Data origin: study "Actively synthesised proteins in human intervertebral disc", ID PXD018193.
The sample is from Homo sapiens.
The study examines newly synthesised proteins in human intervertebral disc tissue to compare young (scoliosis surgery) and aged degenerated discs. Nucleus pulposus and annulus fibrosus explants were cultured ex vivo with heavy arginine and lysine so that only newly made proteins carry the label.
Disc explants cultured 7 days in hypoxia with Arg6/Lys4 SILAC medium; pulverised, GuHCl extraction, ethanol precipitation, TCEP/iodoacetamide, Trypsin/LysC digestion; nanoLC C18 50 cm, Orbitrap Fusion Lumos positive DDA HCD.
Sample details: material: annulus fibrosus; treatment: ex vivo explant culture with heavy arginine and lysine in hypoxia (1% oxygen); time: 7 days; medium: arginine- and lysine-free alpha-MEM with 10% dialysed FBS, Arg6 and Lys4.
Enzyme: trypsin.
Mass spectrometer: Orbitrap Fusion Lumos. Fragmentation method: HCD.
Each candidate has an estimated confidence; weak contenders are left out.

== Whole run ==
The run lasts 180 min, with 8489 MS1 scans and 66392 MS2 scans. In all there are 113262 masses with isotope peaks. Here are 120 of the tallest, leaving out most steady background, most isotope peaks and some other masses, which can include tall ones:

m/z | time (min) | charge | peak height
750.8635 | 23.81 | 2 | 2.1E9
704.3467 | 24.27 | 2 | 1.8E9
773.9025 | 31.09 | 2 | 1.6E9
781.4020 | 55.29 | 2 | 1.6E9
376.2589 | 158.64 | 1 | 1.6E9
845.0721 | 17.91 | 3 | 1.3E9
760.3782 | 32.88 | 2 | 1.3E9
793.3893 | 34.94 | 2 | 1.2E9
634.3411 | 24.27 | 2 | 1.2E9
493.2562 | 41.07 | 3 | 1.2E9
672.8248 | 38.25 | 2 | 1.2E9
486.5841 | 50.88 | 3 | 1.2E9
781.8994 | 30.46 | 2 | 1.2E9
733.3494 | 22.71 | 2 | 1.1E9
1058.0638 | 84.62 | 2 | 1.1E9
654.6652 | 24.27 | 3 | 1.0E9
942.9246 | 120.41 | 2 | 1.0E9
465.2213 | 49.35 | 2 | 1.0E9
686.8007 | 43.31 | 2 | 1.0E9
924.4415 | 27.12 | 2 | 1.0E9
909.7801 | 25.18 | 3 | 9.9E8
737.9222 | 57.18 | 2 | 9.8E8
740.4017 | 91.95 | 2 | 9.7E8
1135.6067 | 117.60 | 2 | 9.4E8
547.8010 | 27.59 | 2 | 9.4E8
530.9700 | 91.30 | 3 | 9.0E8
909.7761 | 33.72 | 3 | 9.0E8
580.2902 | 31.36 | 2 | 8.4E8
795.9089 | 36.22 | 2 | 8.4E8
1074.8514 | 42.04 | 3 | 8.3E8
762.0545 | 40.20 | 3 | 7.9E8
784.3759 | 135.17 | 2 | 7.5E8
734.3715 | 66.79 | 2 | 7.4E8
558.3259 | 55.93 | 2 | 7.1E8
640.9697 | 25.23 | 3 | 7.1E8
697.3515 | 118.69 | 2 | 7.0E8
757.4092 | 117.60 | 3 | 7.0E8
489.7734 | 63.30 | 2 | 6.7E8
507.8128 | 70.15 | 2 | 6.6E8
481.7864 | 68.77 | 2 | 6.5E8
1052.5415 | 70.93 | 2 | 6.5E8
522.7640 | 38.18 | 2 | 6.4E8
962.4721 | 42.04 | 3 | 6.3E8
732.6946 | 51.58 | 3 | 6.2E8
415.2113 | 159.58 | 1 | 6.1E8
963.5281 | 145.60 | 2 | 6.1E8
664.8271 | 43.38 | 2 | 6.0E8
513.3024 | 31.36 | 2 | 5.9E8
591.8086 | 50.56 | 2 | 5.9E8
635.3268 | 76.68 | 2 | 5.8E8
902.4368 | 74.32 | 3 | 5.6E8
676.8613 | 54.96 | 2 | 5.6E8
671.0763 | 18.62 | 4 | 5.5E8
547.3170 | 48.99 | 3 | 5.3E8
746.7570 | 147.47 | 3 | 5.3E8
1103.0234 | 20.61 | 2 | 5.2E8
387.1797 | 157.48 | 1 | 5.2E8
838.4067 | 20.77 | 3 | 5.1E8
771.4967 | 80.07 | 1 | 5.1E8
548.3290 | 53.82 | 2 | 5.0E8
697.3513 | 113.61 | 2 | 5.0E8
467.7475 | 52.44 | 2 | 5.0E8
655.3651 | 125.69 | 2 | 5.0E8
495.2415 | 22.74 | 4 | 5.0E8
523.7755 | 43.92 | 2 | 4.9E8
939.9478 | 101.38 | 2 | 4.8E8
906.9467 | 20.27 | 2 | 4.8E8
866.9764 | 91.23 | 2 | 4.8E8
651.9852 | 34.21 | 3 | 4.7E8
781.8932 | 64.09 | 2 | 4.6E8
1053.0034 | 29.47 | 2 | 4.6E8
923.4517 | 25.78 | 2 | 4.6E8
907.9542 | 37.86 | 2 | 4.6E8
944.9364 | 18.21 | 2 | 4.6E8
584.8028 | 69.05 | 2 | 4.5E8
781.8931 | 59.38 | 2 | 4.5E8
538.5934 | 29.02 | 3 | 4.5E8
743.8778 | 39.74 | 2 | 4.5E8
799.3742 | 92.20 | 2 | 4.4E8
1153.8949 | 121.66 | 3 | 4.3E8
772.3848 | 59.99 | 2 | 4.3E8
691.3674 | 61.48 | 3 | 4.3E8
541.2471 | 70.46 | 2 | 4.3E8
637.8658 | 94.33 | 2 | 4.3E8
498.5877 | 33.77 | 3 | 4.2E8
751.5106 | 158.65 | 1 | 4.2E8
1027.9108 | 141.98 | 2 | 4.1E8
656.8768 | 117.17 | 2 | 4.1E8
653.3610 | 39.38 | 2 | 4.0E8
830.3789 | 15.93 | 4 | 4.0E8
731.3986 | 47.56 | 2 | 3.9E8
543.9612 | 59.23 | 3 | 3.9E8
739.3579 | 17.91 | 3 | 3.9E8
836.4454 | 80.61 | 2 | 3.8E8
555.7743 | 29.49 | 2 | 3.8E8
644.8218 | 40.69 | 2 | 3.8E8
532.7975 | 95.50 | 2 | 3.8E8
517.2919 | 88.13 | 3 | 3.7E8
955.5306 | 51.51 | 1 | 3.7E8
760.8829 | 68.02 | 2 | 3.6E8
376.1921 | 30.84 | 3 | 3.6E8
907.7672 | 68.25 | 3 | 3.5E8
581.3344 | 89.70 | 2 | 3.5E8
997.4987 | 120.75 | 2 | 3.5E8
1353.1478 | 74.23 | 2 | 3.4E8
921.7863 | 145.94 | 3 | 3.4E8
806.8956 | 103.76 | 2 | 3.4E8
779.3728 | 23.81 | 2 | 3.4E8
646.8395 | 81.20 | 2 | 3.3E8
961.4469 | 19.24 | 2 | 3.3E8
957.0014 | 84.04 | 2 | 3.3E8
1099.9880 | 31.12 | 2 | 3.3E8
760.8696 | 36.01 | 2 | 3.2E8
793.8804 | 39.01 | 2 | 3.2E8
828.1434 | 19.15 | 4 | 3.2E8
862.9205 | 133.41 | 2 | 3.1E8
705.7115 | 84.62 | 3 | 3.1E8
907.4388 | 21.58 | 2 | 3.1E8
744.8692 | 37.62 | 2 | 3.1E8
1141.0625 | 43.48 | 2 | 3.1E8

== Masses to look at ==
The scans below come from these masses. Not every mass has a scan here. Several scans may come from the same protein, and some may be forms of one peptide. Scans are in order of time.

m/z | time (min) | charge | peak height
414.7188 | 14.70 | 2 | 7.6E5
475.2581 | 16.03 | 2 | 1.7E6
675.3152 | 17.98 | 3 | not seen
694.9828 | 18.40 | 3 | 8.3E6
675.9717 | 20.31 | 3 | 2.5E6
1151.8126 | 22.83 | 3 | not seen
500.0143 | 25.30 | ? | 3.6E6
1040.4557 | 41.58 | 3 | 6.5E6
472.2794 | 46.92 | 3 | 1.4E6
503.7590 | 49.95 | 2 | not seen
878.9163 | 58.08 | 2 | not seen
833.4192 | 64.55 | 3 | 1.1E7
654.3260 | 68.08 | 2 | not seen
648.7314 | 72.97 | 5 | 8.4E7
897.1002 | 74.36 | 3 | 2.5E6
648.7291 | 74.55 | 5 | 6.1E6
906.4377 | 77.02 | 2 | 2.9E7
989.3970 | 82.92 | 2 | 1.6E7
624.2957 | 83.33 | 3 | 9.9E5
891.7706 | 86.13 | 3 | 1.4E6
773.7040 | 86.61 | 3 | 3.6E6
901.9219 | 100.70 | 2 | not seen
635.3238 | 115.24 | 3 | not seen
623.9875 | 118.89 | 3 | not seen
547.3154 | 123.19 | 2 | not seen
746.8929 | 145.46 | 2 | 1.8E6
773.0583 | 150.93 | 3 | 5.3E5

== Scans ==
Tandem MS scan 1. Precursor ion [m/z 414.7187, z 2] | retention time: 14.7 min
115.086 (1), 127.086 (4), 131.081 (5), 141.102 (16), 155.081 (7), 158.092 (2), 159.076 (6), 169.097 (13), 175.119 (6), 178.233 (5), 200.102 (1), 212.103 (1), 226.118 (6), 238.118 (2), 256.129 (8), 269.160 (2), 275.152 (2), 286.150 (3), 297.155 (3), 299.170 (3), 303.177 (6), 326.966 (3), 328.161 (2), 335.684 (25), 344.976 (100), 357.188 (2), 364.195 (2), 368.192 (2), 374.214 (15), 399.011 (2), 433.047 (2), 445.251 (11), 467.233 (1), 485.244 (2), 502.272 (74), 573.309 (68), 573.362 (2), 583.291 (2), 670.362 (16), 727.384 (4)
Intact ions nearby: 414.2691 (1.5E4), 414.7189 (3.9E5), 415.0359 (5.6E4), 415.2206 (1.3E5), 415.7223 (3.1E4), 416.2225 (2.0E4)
Matched peaks: {"y(1) +R": 175.119, "y(3) +GA": 303.177, "y(4) +A": 374.214, "y(5) +A": 445.251, "y(6) +G": 502.272, "y(7) +A": 573.309, "y(8) +P": 670.362, "y(8) 2+": 335.684, "y(9) +G": 727.384, "y(9) 2+": 364.195, "b(2) +TG": 159.076, "b(3) +P": 256.129, "y(1)-NH3": 158.092, "y(3)-NH3": 286.150, "y(4)-NH3": 357.188, "y(6)-NH3": 485.244, "b(3)-H2O": 238.118, "a(2)": 131.081, "internal GP-CO": 127.086, "internal PA-CO": 141.102, "internal GP": 155.081, "internal PA": 169.097, "internal AGA": 200.102, "internal GPA": 226.118, "internal PAGA": 297.155, "internal PAGAA": 368.192}
ID: TGPAGAAGAR (prob. 99%)
From: Collagen alpha-1(II) chain (COL2A1, P02458)

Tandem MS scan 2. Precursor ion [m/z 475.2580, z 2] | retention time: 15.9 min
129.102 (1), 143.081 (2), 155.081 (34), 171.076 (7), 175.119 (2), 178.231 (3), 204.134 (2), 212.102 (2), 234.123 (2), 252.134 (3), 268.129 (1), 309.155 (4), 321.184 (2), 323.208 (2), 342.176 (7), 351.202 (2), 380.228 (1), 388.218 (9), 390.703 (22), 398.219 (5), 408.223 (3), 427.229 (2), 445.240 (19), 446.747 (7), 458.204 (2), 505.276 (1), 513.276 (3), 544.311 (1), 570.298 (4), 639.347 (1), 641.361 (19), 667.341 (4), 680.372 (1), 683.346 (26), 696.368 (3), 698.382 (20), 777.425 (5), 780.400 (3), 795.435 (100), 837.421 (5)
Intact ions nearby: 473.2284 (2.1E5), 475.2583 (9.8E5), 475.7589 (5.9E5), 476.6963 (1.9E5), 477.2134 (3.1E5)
Matched peaks: {"y(2) +GK": 204.134, "y(4) +PS": 388.218, "y(5) +G": 445.240, "y(6) +V": 544.311, "y(7) +P": 641.361, "y(7) 2+": 321.184, "y(8) +G": 698.382, "y(9) +P": 795.435, "y(9) 2+": 398.219, "y(10) 2+ +P": 446.747, "b(2) +GP": 155.081, "b(3) +P": 252.134, "b(4) +G": 309.155, "b(6) +PV": 505.276, "y(1)-H2O": 129.102, "y(5)-H2O": 427.229, "y(8)-H2O": 680.372, "y(9)-H2O": 777.425, "b(3)-H2O": 234.123, "internal PGPV": 351.202, "internal PGPVG": 408.223}
ID: GPPGPVGPSGK (prob. 99%)
From: Collagen alpha-1(II) chain (COL2A1, P02458) (or a close relative)

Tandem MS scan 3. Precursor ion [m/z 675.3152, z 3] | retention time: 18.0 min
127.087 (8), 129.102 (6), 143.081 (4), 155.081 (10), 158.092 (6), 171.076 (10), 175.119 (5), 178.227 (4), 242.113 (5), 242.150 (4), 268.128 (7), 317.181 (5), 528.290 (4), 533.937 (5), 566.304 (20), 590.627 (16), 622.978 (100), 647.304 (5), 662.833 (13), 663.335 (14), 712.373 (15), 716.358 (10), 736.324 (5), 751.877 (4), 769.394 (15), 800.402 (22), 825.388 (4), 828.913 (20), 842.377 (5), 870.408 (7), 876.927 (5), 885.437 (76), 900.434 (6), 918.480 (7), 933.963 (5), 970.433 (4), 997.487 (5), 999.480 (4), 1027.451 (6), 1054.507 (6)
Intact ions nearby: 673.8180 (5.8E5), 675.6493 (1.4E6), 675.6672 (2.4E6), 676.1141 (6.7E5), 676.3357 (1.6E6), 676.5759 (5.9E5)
Matched peaks: {"y(1) +R": 175.119, "y(6)": 528.290, "y(8) +PS": 712.373, "y(9) +G": 769.394, "y(10) +M": 900.434, "y(11) +P": 997.487, "y(12) +G": 1054.507, "b(9)": 842.377, "b(10) +Q": 970.433, "b(11) +G": 1027.451, "y(15)-NH3 2+": 647.304, "a(2)": 158.092}
ID: QGDRGEAGAQGPMGPSGPAGAR (prob. 90%)
From: Collagen alpha-1(II) chain (COL2A1, P02458)

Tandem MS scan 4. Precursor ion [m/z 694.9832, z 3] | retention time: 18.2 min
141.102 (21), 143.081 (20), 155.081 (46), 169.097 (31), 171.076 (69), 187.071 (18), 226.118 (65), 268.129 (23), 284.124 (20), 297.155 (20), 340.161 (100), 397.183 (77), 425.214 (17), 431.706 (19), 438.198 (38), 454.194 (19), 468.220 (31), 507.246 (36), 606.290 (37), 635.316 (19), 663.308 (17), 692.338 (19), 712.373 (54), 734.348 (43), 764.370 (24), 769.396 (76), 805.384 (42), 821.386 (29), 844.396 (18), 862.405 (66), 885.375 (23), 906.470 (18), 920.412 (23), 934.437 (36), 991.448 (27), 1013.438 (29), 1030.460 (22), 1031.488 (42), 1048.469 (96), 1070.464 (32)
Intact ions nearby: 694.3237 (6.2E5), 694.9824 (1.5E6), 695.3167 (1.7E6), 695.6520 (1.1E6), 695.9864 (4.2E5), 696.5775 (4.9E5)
Matched peaks: none
ID: unidentified

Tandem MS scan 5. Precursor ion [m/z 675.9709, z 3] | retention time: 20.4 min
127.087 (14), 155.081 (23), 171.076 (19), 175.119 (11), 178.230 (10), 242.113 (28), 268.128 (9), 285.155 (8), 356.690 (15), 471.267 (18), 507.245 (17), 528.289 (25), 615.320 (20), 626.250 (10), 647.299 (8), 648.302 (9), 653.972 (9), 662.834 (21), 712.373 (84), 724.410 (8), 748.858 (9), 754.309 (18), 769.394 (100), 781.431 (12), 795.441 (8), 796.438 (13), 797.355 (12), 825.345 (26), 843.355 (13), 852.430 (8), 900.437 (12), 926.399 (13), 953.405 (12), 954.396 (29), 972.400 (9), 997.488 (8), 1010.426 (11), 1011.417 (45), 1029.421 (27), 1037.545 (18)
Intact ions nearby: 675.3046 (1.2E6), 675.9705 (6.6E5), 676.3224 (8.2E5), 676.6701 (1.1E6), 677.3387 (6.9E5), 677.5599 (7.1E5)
Relative to scan 3, the neutral mass is about 1.97 Da heavier. Recurring here: scan 3's y(1), y(6), y(8), y(9), y(10) and y(11). Moved by the same mass: scan 3's b(10) to 972.400, b(11) to 1029.421.
Matched peaks: {"y(1) +R": 175.119, "y(5)": 471.267, "y(6) +G": 528.289, "y(7) +S": 615.320, "y(8) +P": 712.373, "y(8) 2+": 356.690, "y(9) +G": 769.394, "y(10) +M": 900.437, "y(11) +P": 997.488, "b(9)": 843.355, "b(10) +Q(deam)": 972.400, "b(11) +G": 1029.421, "b(21) 2+": 926.399, "y(15)-H2O 2+": 647.299, "b(6)-H2O": 626.250, "b(8)-H2O": 754.309, "b(9)-H2O": 825.345, "b(10)-H2O": 954.396, "b(11)-H2O": 1011.417, "internal GP-CO": 127.087, "internal GP": 155.081, "internal GPS": 242.113}
ID: Q(deam)GDRGEAGAQ(deam)GPMGPSGPAGAR (prob. 90%)
From: Collagen alpha-1(II) chain (COL2A1, P02458)

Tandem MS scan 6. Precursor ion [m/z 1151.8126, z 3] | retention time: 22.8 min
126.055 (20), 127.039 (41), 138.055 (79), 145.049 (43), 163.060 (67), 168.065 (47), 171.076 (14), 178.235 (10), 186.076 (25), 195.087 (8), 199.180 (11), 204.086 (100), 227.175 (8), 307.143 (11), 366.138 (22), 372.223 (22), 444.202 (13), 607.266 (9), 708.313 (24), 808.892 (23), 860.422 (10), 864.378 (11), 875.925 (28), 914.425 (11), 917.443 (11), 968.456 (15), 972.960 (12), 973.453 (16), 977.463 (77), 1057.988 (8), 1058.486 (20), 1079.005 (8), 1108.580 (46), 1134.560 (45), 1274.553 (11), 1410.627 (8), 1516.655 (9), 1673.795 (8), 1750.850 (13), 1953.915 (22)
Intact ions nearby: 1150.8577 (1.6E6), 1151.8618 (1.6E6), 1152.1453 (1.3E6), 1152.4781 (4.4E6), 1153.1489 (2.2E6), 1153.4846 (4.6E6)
Matched peaks: {"y(2) +C(cam)K": 307.143, "y(3) +H": 444.202, "y(4) +Y": 607.266, "y(5) +T": 708.313, "b(2) +LL": 227.175, "a(2)": 199.180, "oxonium HexNAc fragment": 138.055, "oxonium HexNAc-2H2O": 168.065, "oxonium HexNAc-H2O": 186.076, "oxonium HexNAc": 204.086, "oxonium HexHexNAc": 366.138, "Y0 2+": 875.925, "Y1 2+": 977.463, "Y2 2+": 1079.005, "Y0": 1750.850, "Y1": 1953.915}
ID: LLSTEGSQN(HexNAc2Hex8)ITYHC(cam)K (prob. 90%)
From: Collagen alpha-1(II) chain (COL2A1, P02458)

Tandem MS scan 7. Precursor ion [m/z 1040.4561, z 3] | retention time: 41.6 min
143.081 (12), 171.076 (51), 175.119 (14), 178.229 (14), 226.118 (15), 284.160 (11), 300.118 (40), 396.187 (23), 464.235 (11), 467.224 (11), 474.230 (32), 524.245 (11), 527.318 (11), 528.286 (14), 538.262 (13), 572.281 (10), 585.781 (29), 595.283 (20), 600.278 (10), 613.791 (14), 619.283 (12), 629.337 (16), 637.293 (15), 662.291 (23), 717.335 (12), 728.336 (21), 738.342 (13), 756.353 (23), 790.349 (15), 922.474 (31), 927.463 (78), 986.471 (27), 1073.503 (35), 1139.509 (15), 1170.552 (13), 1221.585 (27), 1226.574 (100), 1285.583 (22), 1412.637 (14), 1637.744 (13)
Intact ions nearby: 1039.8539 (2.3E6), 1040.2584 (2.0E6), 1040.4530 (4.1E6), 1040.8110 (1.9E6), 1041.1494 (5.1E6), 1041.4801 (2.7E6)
Matched peaks: {"y(1) +R": 175.119, "y(7)": 717.335, "y(10) +P(ox)GV": 986.471, "y(13) +P(ox)GE": 1285.583, "b(2) +GP(ox)": 171.076, "b(8)": 637.293, "y(10)-CH4SO": 922.474, "y(13)-CH4SO": 1221.585, "b(8)-H2O": 619.283, "a(2)": 143.081}
ID: GP(ox)PGP(ox)AGAP(ox)GPQGFQGNP(ox)GEP(ox)GEP(ox)GVSGPM(ox)GPR (prob. 15%); or GP(ox)P(ox)GPAGAPGP(ox)QGFQGNP(ox)GEP(ox)GEP(ox)GVSGPM(ox)GPR (prob. 15%); or anything else (prob. 70%)
The doubt is over which residue is modified.
From: Collagen alpha-1(II) chain (COL2A1, P02458), if the peptide is right

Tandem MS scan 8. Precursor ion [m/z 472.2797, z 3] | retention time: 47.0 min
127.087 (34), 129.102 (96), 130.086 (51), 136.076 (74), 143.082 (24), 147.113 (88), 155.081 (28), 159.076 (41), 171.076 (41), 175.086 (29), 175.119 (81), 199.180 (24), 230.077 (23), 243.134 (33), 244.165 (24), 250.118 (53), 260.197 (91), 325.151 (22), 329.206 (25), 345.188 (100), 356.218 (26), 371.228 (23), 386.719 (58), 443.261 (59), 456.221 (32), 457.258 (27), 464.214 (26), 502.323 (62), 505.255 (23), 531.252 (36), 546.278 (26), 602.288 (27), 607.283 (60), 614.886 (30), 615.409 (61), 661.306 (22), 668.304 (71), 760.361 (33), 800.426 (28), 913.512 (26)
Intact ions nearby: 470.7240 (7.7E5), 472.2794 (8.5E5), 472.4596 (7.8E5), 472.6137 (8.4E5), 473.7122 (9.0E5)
Matched peaks: {"y(1) +K": 147.113, "y(4) +LLE": 502.323, "y(5) +I": 615.409, "b(3) +EKL": 371.228, "b(7)": 800.426, "b(8) +I": 913.512, "b(8) 2+": 457.258, "y(1)-H2O": 129.102, "y(1)-NH3": 130.086, "internal LLE": 356.218}
ID: EKLGFPQILLEK (prob. 60%); or anything else (prob. 40%)
From: Rho GTPase-activating protein 39 (ARHGAP39, Q9C0H5), if the peptide is right

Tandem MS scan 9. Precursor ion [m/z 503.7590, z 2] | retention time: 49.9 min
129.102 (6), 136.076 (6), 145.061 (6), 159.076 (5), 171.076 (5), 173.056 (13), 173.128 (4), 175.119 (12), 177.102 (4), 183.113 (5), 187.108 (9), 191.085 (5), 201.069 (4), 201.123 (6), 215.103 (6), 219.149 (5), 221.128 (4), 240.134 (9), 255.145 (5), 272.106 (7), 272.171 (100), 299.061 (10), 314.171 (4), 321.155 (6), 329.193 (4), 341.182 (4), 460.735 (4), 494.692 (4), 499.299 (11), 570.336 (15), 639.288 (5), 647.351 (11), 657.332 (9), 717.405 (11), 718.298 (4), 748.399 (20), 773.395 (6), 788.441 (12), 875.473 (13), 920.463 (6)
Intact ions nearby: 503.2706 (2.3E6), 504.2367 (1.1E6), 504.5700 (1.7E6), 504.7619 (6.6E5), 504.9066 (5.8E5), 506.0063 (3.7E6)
Matched peaks: {"y(1) +R": 175.119, "y(2) +P": 272.171, "y(3) +G": 329.193, "y(5) +GL": 499.299, "y(6) +A": 570.336, "y(7) +F": 717.405, "y(8) +A": 788.441, "y(9) +S": 875.473, "y(2)-NH3": 255.145, "b(2)-H2O": 201.069, "b(3)-H2O": 272.106, "a(2)": 191.085, "internal SA": 159.076}
ID: MSAFAGLGPR (prob. 99%)
From: Collagen alpha-1(II) chain (COL2A1, P02458)

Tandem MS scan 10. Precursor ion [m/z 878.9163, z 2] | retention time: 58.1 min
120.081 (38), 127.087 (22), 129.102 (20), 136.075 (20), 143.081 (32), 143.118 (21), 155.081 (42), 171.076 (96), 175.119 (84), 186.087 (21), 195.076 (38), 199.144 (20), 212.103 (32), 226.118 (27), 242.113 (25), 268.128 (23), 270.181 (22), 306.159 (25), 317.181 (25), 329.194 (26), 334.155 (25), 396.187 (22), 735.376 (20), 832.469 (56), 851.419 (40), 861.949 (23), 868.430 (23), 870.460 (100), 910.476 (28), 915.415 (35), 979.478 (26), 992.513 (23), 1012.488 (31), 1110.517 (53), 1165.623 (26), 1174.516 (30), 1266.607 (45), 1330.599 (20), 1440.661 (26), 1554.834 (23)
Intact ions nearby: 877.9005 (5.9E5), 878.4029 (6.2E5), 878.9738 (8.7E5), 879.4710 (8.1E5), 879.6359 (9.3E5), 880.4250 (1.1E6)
Matched peaks: {"y(1) +R": 175.119, "y(3) +GP": 329.194, "y(9)": 915.415, "y(11) +MQ": 1174.516, "y(13) +GV": 1330.599, "b(3) +GGA": 186.087, "y(9)-CH4SO": 851.419, "y(10)-CH4SO": 979.478, "y(11)-CH4SO": 1110.517, "y(13)-CH4SO": 1266.607}
ID: GGAQLGVMQGPM(ox)GPMGPR (prob. 30%); or GGAQLGVMQGPMGPM(ox)GPR (prob. 15%); or GGAQLGVMQGP(ox)MGPMGPR (prob. 5%); or GGAQLGVMQGPMGP(ox)MGPR (prob. 5%); or anything else (prob. 45%)
The doubt is over which residue is modified.
From: Collagen alpha-1(II) chain (COL2A1, P02458), if the peptide is right

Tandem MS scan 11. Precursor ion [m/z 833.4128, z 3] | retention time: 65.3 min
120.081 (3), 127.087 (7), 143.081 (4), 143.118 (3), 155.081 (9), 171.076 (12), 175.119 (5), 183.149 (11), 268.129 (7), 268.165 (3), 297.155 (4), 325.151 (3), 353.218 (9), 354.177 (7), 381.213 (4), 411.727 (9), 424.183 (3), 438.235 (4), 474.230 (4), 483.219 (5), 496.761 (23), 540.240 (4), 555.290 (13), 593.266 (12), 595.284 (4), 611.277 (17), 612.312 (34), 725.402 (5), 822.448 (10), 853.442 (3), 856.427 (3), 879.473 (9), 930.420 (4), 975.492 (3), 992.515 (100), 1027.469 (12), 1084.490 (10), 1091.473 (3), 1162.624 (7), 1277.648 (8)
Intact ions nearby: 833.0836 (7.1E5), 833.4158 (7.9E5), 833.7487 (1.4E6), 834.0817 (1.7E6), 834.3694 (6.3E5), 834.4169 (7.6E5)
Matched peaks: {"y(1) +R": 175.119, "y(5)": 555.290, "y(6) +G": 612.312, "y(7) +I": 725.402, "y(8) +P": 822.448, "y(8) 2+": 411.727, "y(9) +G": 879.473, "y(10) +P(ox)": 992.515, "y(10) 2+": 496.761, "y(12) +GI": 1162.624, "b(2) +GP": 155.081, "b(3) +P(ox)": 268.129, "b(4) +G": 325.151, "y(6)-NH3": 595.284, "y(10)-NH3": 975.492, "a(2)": 127.087, "a(4)": 297.155, "internal P(ox)G-CO": 143.081, "internal P(ox)G": 171.076, "internal GPI": 268.165, "internal IP(ox)GP": 381.213, "internal P(ox)GPIG": 438.235}
ID: GPP(ox)GP(ox)VGP(ox)SGKDGANGIP(ox)GPIGPP(ox)GP(ox)R (prob. 15%); or GPP(ox)GP(ox)VGP(ox)SGKDGANGIP(ox)GPIGP(ox)P(ox)GPR (prob. 15%); or anything else (prob. 70%)
The doubt is over which residue is modified.
From: Collagen alpha-1(II) chain (COL2A1, P02458), if the peptide is right

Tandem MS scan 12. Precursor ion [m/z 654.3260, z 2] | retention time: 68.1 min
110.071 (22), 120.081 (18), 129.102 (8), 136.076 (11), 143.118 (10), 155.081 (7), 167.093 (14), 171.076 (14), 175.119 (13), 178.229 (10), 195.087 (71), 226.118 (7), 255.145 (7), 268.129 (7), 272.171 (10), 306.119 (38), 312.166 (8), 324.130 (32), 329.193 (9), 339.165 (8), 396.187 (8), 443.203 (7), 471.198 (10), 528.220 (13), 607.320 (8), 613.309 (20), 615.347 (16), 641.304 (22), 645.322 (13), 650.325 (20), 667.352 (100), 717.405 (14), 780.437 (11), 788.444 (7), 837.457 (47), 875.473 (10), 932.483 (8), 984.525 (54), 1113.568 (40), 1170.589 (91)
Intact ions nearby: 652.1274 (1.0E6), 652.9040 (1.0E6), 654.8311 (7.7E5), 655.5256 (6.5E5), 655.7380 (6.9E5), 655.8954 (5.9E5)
Against scan 9, this peptide measures about 301.13 Da heavier. Shared peaks include that scan's y(1), y(2), y(3), y(7), y(8) and y(9).
Matched peaks: {"y(1) +R": 175.119, "y(2) +P": 272.171, "y(3) +G": 329.193, "y(7)": 717.405, "y(8) +A": 788.444, "y(9) +S": 875.473, "y(2)-NH3": 255.145, "y(3)-NH3": 312.166, "b(3)-H2O": 268.129, "a(2)": 143.118, "prec-H2O 2+": 645.322, "immonium F": 120.081}
ID: GIDM(ox)SAFAGLGPR (prob. 85%); or anything else (prob. 15%)
From: Collagen alpha-1(II) chain (COL2A1, P02458)

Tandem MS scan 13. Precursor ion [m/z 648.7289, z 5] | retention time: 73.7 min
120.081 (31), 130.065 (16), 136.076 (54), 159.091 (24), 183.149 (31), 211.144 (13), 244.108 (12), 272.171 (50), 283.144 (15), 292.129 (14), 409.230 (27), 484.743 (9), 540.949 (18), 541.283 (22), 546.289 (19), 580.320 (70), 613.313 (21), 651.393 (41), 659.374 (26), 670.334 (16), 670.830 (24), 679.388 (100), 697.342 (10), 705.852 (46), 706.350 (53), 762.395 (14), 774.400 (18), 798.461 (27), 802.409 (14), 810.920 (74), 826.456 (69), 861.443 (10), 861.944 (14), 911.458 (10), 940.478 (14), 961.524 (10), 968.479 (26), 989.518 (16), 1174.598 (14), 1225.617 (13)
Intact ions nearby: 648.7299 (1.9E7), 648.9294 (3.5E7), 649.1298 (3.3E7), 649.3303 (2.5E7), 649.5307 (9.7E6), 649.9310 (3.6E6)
Matched peaks: none
ID: unknown

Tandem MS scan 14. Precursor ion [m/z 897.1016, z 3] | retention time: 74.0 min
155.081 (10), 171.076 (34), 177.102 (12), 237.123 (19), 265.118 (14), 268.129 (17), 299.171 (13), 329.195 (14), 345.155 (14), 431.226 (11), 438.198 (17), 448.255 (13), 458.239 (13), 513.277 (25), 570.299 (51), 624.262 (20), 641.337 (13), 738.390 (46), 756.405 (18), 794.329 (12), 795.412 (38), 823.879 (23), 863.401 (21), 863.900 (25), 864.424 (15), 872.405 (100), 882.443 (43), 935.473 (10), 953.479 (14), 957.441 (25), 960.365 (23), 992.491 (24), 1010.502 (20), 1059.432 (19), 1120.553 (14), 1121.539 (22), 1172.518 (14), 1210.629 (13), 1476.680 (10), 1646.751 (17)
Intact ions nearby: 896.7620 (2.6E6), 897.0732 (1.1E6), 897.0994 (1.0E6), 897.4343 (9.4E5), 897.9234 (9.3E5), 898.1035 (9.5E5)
Matched peaks: {"y(3) +GPR": 329.195, "y(5) +PS": 513.277, "y(6) +G": 570.299, "y(7) +A": 641.337, "y(8) +P": 738.390, "y(9) +G": 795.412, "y(10) +S": 882.443, "y(11) +A": 953.479, "y(12) +G": 1010.502, "y(11)-H2O": 935.473, "y(12)-H2O": 992.491, "y(13)-H2O": 1120.553, "y(13)-NH3": 1121.539, "y(17)-H2O": 1476.680, "y(19)-H2O": 1646.751, "y(19)-H2O 2+": 823.879, "y(20)-H2O 2+": 872.405, "b(4)-H2O": 345.155, "b(5)-H2O": 458.239, "b(8)-H2O": 756.405, "a(2)": 177.102, "internal PG": 155.081, "internal P(ox)G": 171.076, "internal GPP(ox)": 268.129, "internal GLQ": 299.171}
ID: GFTGLQGLPGPP(ox)GPSGDQGASGPAGPSGPR (prob. 20%); or GFTGLQGLP(ox)GPPGPSGDQGASGPAGPSGPR (prob. 15%); or anything else (prob. 65%)
The doubt is over which residue is modified.
From: Collagen alpha-1(II) chain (COL2A1, P02458), if the peptide is right

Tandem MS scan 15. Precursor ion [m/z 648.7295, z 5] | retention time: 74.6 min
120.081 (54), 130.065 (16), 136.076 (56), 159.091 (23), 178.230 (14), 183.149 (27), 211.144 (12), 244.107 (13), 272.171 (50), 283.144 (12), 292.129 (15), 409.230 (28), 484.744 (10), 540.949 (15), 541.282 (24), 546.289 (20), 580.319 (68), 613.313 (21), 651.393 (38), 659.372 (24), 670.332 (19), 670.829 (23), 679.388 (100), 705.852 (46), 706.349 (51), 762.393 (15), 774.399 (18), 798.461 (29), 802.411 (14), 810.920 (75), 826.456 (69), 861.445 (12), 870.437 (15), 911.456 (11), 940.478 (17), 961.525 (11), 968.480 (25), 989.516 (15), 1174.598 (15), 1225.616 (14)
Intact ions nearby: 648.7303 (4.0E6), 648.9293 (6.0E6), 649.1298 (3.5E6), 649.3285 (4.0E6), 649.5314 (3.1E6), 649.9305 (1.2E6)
Matched peaks: none
ID: none found

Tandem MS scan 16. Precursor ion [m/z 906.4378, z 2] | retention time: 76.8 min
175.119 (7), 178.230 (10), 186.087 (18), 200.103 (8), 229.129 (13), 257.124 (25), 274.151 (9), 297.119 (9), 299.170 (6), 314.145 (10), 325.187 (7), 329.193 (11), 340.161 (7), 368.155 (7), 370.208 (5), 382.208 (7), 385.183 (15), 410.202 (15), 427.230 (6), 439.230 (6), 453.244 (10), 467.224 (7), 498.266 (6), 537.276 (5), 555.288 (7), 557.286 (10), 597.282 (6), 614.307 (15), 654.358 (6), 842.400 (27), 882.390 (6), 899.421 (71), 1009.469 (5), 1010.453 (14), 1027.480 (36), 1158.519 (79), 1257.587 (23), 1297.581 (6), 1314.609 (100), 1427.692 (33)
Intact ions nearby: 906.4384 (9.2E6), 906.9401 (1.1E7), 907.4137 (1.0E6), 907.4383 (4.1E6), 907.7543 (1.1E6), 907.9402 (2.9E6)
Matched peaks: {"y(1) +R": 175.119, "y(3) +GP": 329.193, "y(5) +PM": 557.286, "y(6) +G": 614.307, "y(8) +PM": 842.400, "y(9) +G": 899.421, "y(10) +Q": 1027.480, "y(11) +M": 1158.519, "y(12) +V": 1257.587, "y(13) +G": 1314.609, "y(14) +L": 1427.692, "b(3) +AGG": 186.087, "b(4) +A": 257.124, "b(5) +Q": 385.183, "b(6) +L": 498.266, "b(7) +G": 555.288, "b(8) +V": 654.358, "y(6)-NH3": 597.282, "y(9)-NH3": 882.390, "y(10)-NH3": 1010.453, "y(13)-NH3": 1297.581, "b(5)-NH3": 368.155, "b(7)-H2O": 537.276, "a(4)": 229.129, "internal AQ": 200.103, "internal QLG": 299.170, "internal GGAQ": 314.145, "internal GAQL": 370.208}
ID: AGGAQLGVMQGPMGPMGPR (prob. 99%)
From: Collagen alpha-1(II) chain (COL2A1, P02458)

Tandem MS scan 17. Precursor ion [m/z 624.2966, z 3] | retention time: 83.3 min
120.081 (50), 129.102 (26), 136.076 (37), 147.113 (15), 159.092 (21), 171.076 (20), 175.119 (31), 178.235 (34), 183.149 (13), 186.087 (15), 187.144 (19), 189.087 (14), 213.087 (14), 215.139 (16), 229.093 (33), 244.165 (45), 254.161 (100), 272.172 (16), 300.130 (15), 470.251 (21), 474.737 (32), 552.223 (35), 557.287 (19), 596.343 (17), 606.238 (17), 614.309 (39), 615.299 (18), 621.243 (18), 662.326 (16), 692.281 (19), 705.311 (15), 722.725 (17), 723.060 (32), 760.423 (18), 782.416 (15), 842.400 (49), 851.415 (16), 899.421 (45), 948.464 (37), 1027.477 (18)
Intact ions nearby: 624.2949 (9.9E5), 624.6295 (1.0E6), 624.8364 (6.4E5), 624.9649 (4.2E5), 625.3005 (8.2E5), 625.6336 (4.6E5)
Against scan 16, the neutral mass is about 59.01 Da heavier. Recurring here: that scan's y(1), y(5), y(6), y(8), y(9) and y(10).
Matched peaks: {"y(1) +R": 175.119, "y(2) +P": 272.172, "y(5) +PMG": 557.287, "y(6) +G": 614.309, "y(8) +PM": 842.400, "y(9) +G": 899.421, "y(10) +Q": 1027.477, "b(3) +(carb)-AGG": 229.093, "b(4) +A": 300.130, "y(2)-H2O": 254.161, "internal GGA": 186.087}
ID: (carb)-AGGAQLGVM(ox)QGPMGPMGPR (prob. 70%); or anything else (prob. 30%)
From: Collagen alpha-1(II) chain (COL2A1, P02458), if the peptide is right

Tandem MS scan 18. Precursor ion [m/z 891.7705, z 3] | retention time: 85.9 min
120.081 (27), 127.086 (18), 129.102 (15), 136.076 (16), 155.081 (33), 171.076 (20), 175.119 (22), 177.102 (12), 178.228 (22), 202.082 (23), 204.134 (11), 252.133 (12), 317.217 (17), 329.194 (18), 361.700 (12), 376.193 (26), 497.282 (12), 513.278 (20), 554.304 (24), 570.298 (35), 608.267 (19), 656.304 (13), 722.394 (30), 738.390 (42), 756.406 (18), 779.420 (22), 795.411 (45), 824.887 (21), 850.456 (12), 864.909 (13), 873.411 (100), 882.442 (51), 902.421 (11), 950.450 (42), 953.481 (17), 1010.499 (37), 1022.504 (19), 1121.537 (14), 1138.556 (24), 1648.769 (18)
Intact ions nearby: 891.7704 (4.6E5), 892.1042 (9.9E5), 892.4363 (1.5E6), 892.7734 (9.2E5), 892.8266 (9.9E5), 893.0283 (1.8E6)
Matched peaks: {"y(1) +R": 175.119, "y(3) +GP": 329.194, "y(5) +PS": 513.278, "y(6) +G": 570.298, "y(8) +PA": 738.390, "y(9) +G": 795.411, "y(10) +S": 882.442, "y(11) +A": 953.481, "y(12) +G": 1010.499, "y(13) +Q": 1138.556, "y(19)": 1648.769, "y(19) 2+": 824.887, "y(20) 2+ +P": 873.411, "y(22) 2+ +PG": 950.450, "y(13)-NH3": 1121.537, "y(20)-NH3 2+": 864.909, "b(8)-H2O": 756.406, "a(2)": 177.102, "internal PG-CO": 127.086, "internal PG": 155.081, "internal PGP": 252.133, "immonium F": 120.081}
ID: GFTGLQGLPGPPGPSGDQGASGPAGPSGPR (prob. 90%)
From: Collagen alpha-1(II) chain (COL2A1, P02458)

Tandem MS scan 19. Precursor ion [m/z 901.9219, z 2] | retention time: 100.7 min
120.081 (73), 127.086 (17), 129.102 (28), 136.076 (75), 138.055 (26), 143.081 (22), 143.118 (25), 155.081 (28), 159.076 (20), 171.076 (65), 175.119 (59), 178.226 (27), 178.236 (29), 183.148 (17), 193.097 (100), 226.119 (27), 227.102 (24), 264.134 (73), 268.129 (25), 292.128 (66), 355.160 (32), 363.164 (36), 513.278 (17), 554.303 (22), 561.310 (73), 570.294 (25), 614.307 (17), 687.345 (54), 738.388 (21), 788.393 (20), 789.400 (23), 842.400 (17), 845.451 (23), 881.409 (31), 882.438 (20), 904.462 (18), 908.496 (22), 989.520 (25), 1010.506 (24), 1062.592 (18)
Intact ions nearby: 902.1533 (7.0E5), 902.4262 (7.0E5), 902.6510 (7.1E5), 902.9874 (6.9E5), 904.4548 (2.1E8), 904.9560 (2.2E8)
Against scan 18, the neutral mass is about 870.46 Da lighter. Recurring here: that scan's y(1), y(5), y(6), y(8), y(10) and y(12).
Matched peaks: {"y(1) +R": 175.119, "y(5)": 513.278, "y(6) +G": 570.294, "y(8) +PA": 738.388, "y(10) +SG": 882.438, "y(12) +GA": 1010.506, "b(2) +GP": 155.081, "a(2)": 127.086}
ID: GPPGPSGDQGASGPAGPSGPR (prob. 90%)
From: Collagen alpha-1(II) chain (COL2A1, P02458)

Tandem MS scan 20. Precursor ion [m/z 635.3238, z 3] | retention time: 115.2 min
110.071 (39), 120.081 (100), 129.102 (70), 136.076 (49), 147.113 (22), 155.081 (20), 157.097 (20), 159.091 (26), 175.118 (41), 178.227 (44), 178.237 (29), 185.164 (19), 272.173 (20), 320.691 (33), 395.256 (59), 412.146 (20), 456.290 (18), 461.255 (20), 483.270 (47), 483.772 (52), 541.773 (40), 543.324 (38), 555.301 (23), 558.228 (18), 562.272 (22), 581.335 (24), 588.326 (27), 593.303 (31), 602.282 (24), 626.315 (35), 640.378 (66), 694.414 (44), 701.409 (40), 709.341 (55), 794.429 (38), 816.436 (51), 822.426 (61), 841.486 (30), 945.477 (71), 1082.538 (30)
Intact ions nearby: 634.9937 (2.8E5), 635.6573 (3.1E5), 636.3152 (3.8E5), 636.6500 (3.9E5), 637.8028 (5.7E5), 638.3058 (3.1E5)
Matched peaks: {"y(1) +R": 175.118, "y(4) +WNI": 588.326, "y(5) +I": 701.409, "y(6) +D": 816.436, "y(7) +E": 945.477, "y(8) +H": 1082.538, "y(8) 2+": 541.773, "b(4)": 562.272, "b(5) +F": 709.341, "b(6) +I": 822.426, "b(9) 2+ +HED": 602.282, "a(6)": 794.429, "immonium H": 110.071, "immonium F": 120.081, "immonium W": 159.091}
ID: (carb)-RFNTFIHEDIWNIR (prob. 65%); or anything else (prob. 35%)
From: Ribonuclease 4 (RNASE4, P34096), if the peptide is right

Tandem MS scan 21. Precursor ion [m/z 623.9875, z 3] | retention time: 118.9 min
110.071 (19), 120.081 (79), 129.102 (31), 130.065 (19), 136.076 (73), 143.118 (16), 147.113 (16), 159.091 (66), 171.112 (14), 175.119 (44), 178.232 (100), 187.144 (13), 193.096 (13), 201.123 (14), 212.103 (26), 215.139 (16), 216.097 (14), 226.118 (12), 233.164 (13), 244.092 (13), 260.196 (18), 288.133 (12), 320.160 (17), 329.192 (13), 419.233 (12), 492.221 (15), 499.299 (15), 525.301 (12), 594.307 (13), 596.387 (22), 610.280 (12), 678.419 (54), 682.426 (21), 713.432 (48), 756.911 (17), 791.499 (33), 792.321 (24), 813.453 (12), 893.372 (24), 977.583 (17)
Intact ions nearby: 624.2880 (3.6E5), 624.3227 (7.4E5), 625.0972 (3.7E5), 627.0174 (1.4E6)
Matched peaks: {"y(1) +K": 147.113, "y(2) +L": 260.196, "y(6)": 678.419, "y(7) +L": 791.499, "y(8) +W": 977.583, "b(4)": 492.221, "b(7) +QGN(deam)": 792.321, "b(8) +T": 893.372, "y(1)-H2O": 129.102, "a(2)": 193.096, "internal LT-CO": 187.144, "internal LT": 215.139, "internal N(deam)Q-CO": 216.097, "internal N(deam)Q": 244.092, "internal TW": 288.133, "internal TAF": 320.160, "immonium F": 120.081, "immonium Y": 136.076, "immonium W": 159.091}
ID: YGRN(deam)QGN(deam)TWLTAFVLK (prob. 65%); or YGRN(deam)Q(deam)GNTWLTAFVLK (prob. 20%); or anything else (prob. 15%)
The doubt is over which residue is modified.
From: Alpha-2-macroglobulin (A2M, P01023) (or a close relative)

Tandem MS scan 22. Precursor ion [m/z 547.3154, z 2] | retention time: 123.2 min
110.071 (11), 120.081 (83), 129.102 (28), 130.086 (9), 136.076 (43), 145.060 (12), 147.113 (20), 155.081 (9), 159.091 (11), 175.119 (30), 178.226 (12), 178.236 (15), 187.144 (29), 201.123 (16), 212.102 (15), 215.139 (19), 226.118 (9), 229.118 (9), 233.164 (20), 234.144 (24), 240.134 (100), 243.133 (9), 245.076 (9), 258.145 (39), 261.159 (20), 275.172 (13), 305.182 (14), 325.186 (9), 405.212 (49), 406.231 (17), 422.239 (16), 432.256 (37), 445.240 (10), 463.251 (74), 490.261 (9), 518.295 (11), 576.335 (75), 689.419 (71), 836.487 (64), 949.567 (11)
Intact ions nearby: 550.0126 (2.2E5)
Matched peaks: {"y(1) +K": 147.113, "y(2) +S": 234.144, "y(3) +A": 305.182, "y(4) +T": 406.231, "y(5) +G": 463.251, "y(6) +L": 576.335, "y(7) +L": 689.419, "y(8) +F": 836.487, "y(9) +L": 949.567, "b(1) +(carb)-T": 145.060, "b(2) +L": 258.145, "b(3) +F": 405.212, "b(4) +L": 518.295, "y(1)-H2O": 129.102, "y(1)-NH3": 130.086, "y(5)-H2O": 445.240, "b(2)-H2O": 240.134, "internal LF-CO": 233.164, "internal LF": 261.159, "immonium F": 120.081}
ID: (carb)-TLFLLGTASK (prob. 90%)
From: UDP-GlcNAc:betaGal beta-1,3-N-acetylglucosaminyltransferase 7 (B3GNT7, Q8NFL0)

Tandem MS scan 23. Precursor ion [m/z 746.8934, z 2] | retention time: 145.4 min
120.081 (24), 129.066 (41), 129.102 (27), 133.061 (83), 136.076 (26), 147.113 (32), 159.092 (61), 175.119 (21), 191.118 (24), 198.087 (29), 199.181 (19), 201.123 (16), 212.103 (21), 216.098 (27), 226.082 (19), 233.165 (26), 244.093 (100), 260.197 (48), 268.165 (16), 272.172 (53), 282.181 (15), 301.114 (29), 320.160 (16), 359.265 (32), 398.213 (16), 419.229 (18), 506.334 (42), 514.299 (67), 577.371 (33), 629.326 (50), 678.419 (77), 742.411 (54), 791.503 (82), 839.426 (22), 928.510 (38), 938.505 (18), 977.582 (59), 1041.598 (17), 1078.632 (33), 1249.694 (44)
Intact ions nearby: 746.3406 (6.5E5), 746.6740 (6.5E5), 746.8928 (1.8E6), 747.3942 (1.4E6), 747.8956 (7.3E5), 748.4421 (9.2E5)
Matched peaks: {"y(1) +K": 147.113, "y(2) +L": 260.197, "y(3) +V": 359.265, "y(4) +F": 506.334, "y(5) +A": 577.371, "y(6) +T": 678.419, "y(7) +L": 791.503, "y(8) +W": 977.582, "y(9) +T": 1078.632, "y(11) +GN": 1249.694, "b(2) +N(deam)Q": 244.093, "b(3) +G": 301.114, "y(1)-H2O": 129.102, "b(2)-H2O": 226.082, "a(2)": 216.098, "internal TAF": 320.160, "internal TAFV": 419.229, "immonium F": 120.081, "immonium W": 159.092}
ID: N(deam)QGNTWLTAFVLK (prob. 70%); or NQ(deam)GNTWLTAFVLK (prob. 30%)
The doubt is over which residue is modified.
From: Alpha-2-macroglobulin (A2M, P01023) (or a close relative)

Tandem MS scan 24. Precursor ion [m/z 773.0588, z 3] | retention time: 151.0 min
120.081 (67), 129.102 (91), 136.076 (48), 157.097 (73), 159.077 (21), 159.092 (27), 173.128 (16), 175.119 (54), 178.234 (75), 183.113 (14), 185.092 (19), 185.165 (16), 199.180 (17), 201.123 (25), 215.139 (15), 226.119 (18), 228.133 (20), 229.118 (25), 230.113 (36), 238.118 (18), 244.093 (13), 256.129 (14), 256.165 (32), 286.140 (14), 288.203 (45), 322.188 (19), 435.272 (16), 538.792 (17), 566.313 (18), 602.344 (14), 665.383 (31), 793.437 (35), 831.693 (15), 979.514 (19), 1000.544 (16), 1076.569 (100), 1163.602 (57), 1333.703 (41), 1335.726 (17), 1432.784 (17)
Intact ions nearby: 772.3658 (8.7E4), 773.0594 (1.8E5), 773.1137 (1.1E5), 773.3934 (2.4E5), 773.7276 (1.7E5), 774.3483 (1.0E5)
Matched peaks: {"y(1) +R": 175.119, "y(2) +F": 322.188, "y(3) +L": 435.272, "y(4) +M": 566.313, "y(5) +V": 665.383, "y(6) +Q": 793.437, "y(7) +W": 979.514, "y(8) +P": 1076.569, "y(8) 2+": 538.792, "y(9) +S": 1163.602, "y(11) +GL": 1333.703, "y(12) +V": 1432.784, "b(1) +(carb)-I": 157.097, "b(2) +V": 256.165, "a(1)": 129.102, "internal LS-CO": 173.128, "internal LS-H2O": 183.113, "internal SP": 185.092, "internal LS": 201.123, "internal QV": 228.133, "internal VE": 229.118, "internal QD": 244.093, "internal VEG": 286.140, "immonium F": 120.081, "immonium W": 159.092}
ID: (carb)-IVEGQDAEVGLSPWQVMLFR (prob. 85%); or anything else (prob. 15%)
From: Prothrombin (F2, P00735, Bos taurus), a common contaminant

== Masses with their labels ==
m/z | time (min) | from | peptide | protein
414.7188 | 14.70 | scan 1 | TGPAGAAGAR | COL2A1
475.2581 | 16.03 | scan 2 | GPPGPVGPSGK | COL2A1 (or a close relative)
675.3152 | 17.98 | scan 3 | QGDRGEAGAQGPMGPSGPAGAR | COL2A1
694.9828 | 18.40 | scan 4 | unknown | -
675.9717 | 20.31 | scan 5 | Q(deam)GDRGEAGAQ(deam)GPMGPSGPAGAR | COL2A1
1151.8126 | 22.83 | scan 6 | LLSTEGSQN(HexNAc2Hex8)ITYHC(cam)K | COL2A1
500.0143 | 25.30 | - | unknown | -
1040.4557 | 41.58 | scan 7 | GP(ox)PGP(ox)AGAP(ox)GPQGFQGNP(ox)GEP(ox)GEP(ox)GVSGPM(ox)GPR (only a guess) | COL2A1, if the peptide is right
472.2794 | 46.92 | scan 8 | EKLGFPQILLEK (uncertain) | ARHGAP39, if the peptide is right
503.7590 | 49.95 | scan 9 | MSAFAGLGPR | COL2A1
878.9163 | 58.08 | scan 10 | GGAQLGVMQGPM(ox)GPMGPR (only a guess) | COL2A1, if the peptide is right
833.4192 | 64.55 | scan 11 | GPP(ox)GP(ox)VGP(ox)SGKDGANGIP(ox)GPIGPP(ox)GP(ox)R (only a guess) | COL2A1, if the peptide is right
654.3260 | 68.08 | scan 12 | GIDM(ox)SAFAGLGPR | COL2A1
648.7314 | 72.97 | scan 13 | unknown | -
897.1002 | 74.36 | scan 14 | GFTGLQGLPGPP(ox)GPSGDQGASGPAGPSGPR (only a guess) | COL2A1, if the peptide is right
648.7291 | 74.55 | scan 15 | unknown | -
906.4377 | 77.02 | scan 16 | AGGAQLGVMQGPMGPMGPR | COL2A1
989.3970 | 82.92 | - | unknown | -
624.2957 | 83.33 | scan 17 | (carb)-AGGAQLGVM(ox)QGPMGPMGPR (uncertain) | COL2A1, if the peptide is right
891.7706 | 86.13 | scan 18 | GFTGLQGLPGPPGPSGDQGASGPAGPSGPR | COL2A1
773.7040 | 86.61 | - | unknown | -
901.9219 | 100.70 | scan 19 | GPPGPSGDQGASGPAGPSGPR | COL2A1
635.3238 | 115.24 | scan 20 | (carb)-RFNTFIHEDIWNIR (uncertain) | RNASE4, if the peptide is right
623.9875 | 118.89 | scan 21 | YGRN(deam)QGN(deam)TWLTAFVLK (site uncertain) | A2M (or a close relative)
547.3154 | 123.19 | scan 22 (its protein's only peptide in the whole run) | (carb)-TLFLLGTASK | B3GNT7 (rests on one peptide)
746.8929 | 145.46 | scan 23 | N(deam)QGNTWLTAFVLK (site uncertain) | A2M (or a close relative)
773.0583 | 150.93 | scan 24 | (carb)-IVEGQDAEVGLSPWQVMLFR | F2 of Bos taurus, a contaminant

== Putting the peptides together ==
- Scans 1, 2, 3, 5, 6, 9, 12, 16, 18 and 19: 9 peptides of Collagen alpha-1(II) chain (COL2A1, P02458). These scans cover residues 191-209, 335-344, 1085-1106, 1134-1174, 1217-1229 and 1380-1394 of its 1487 residues. 1 of the peptides could also come from a close relative. Scans 7, 10, 11, 14 and 17 may belong here too.
- Scans 21 and 23: 2 peptides of Alpha-2-macroglobulin (A2M, P01023). These scans cover residues 1032-1047 of its 1474 residues. Each could also come from a close relative.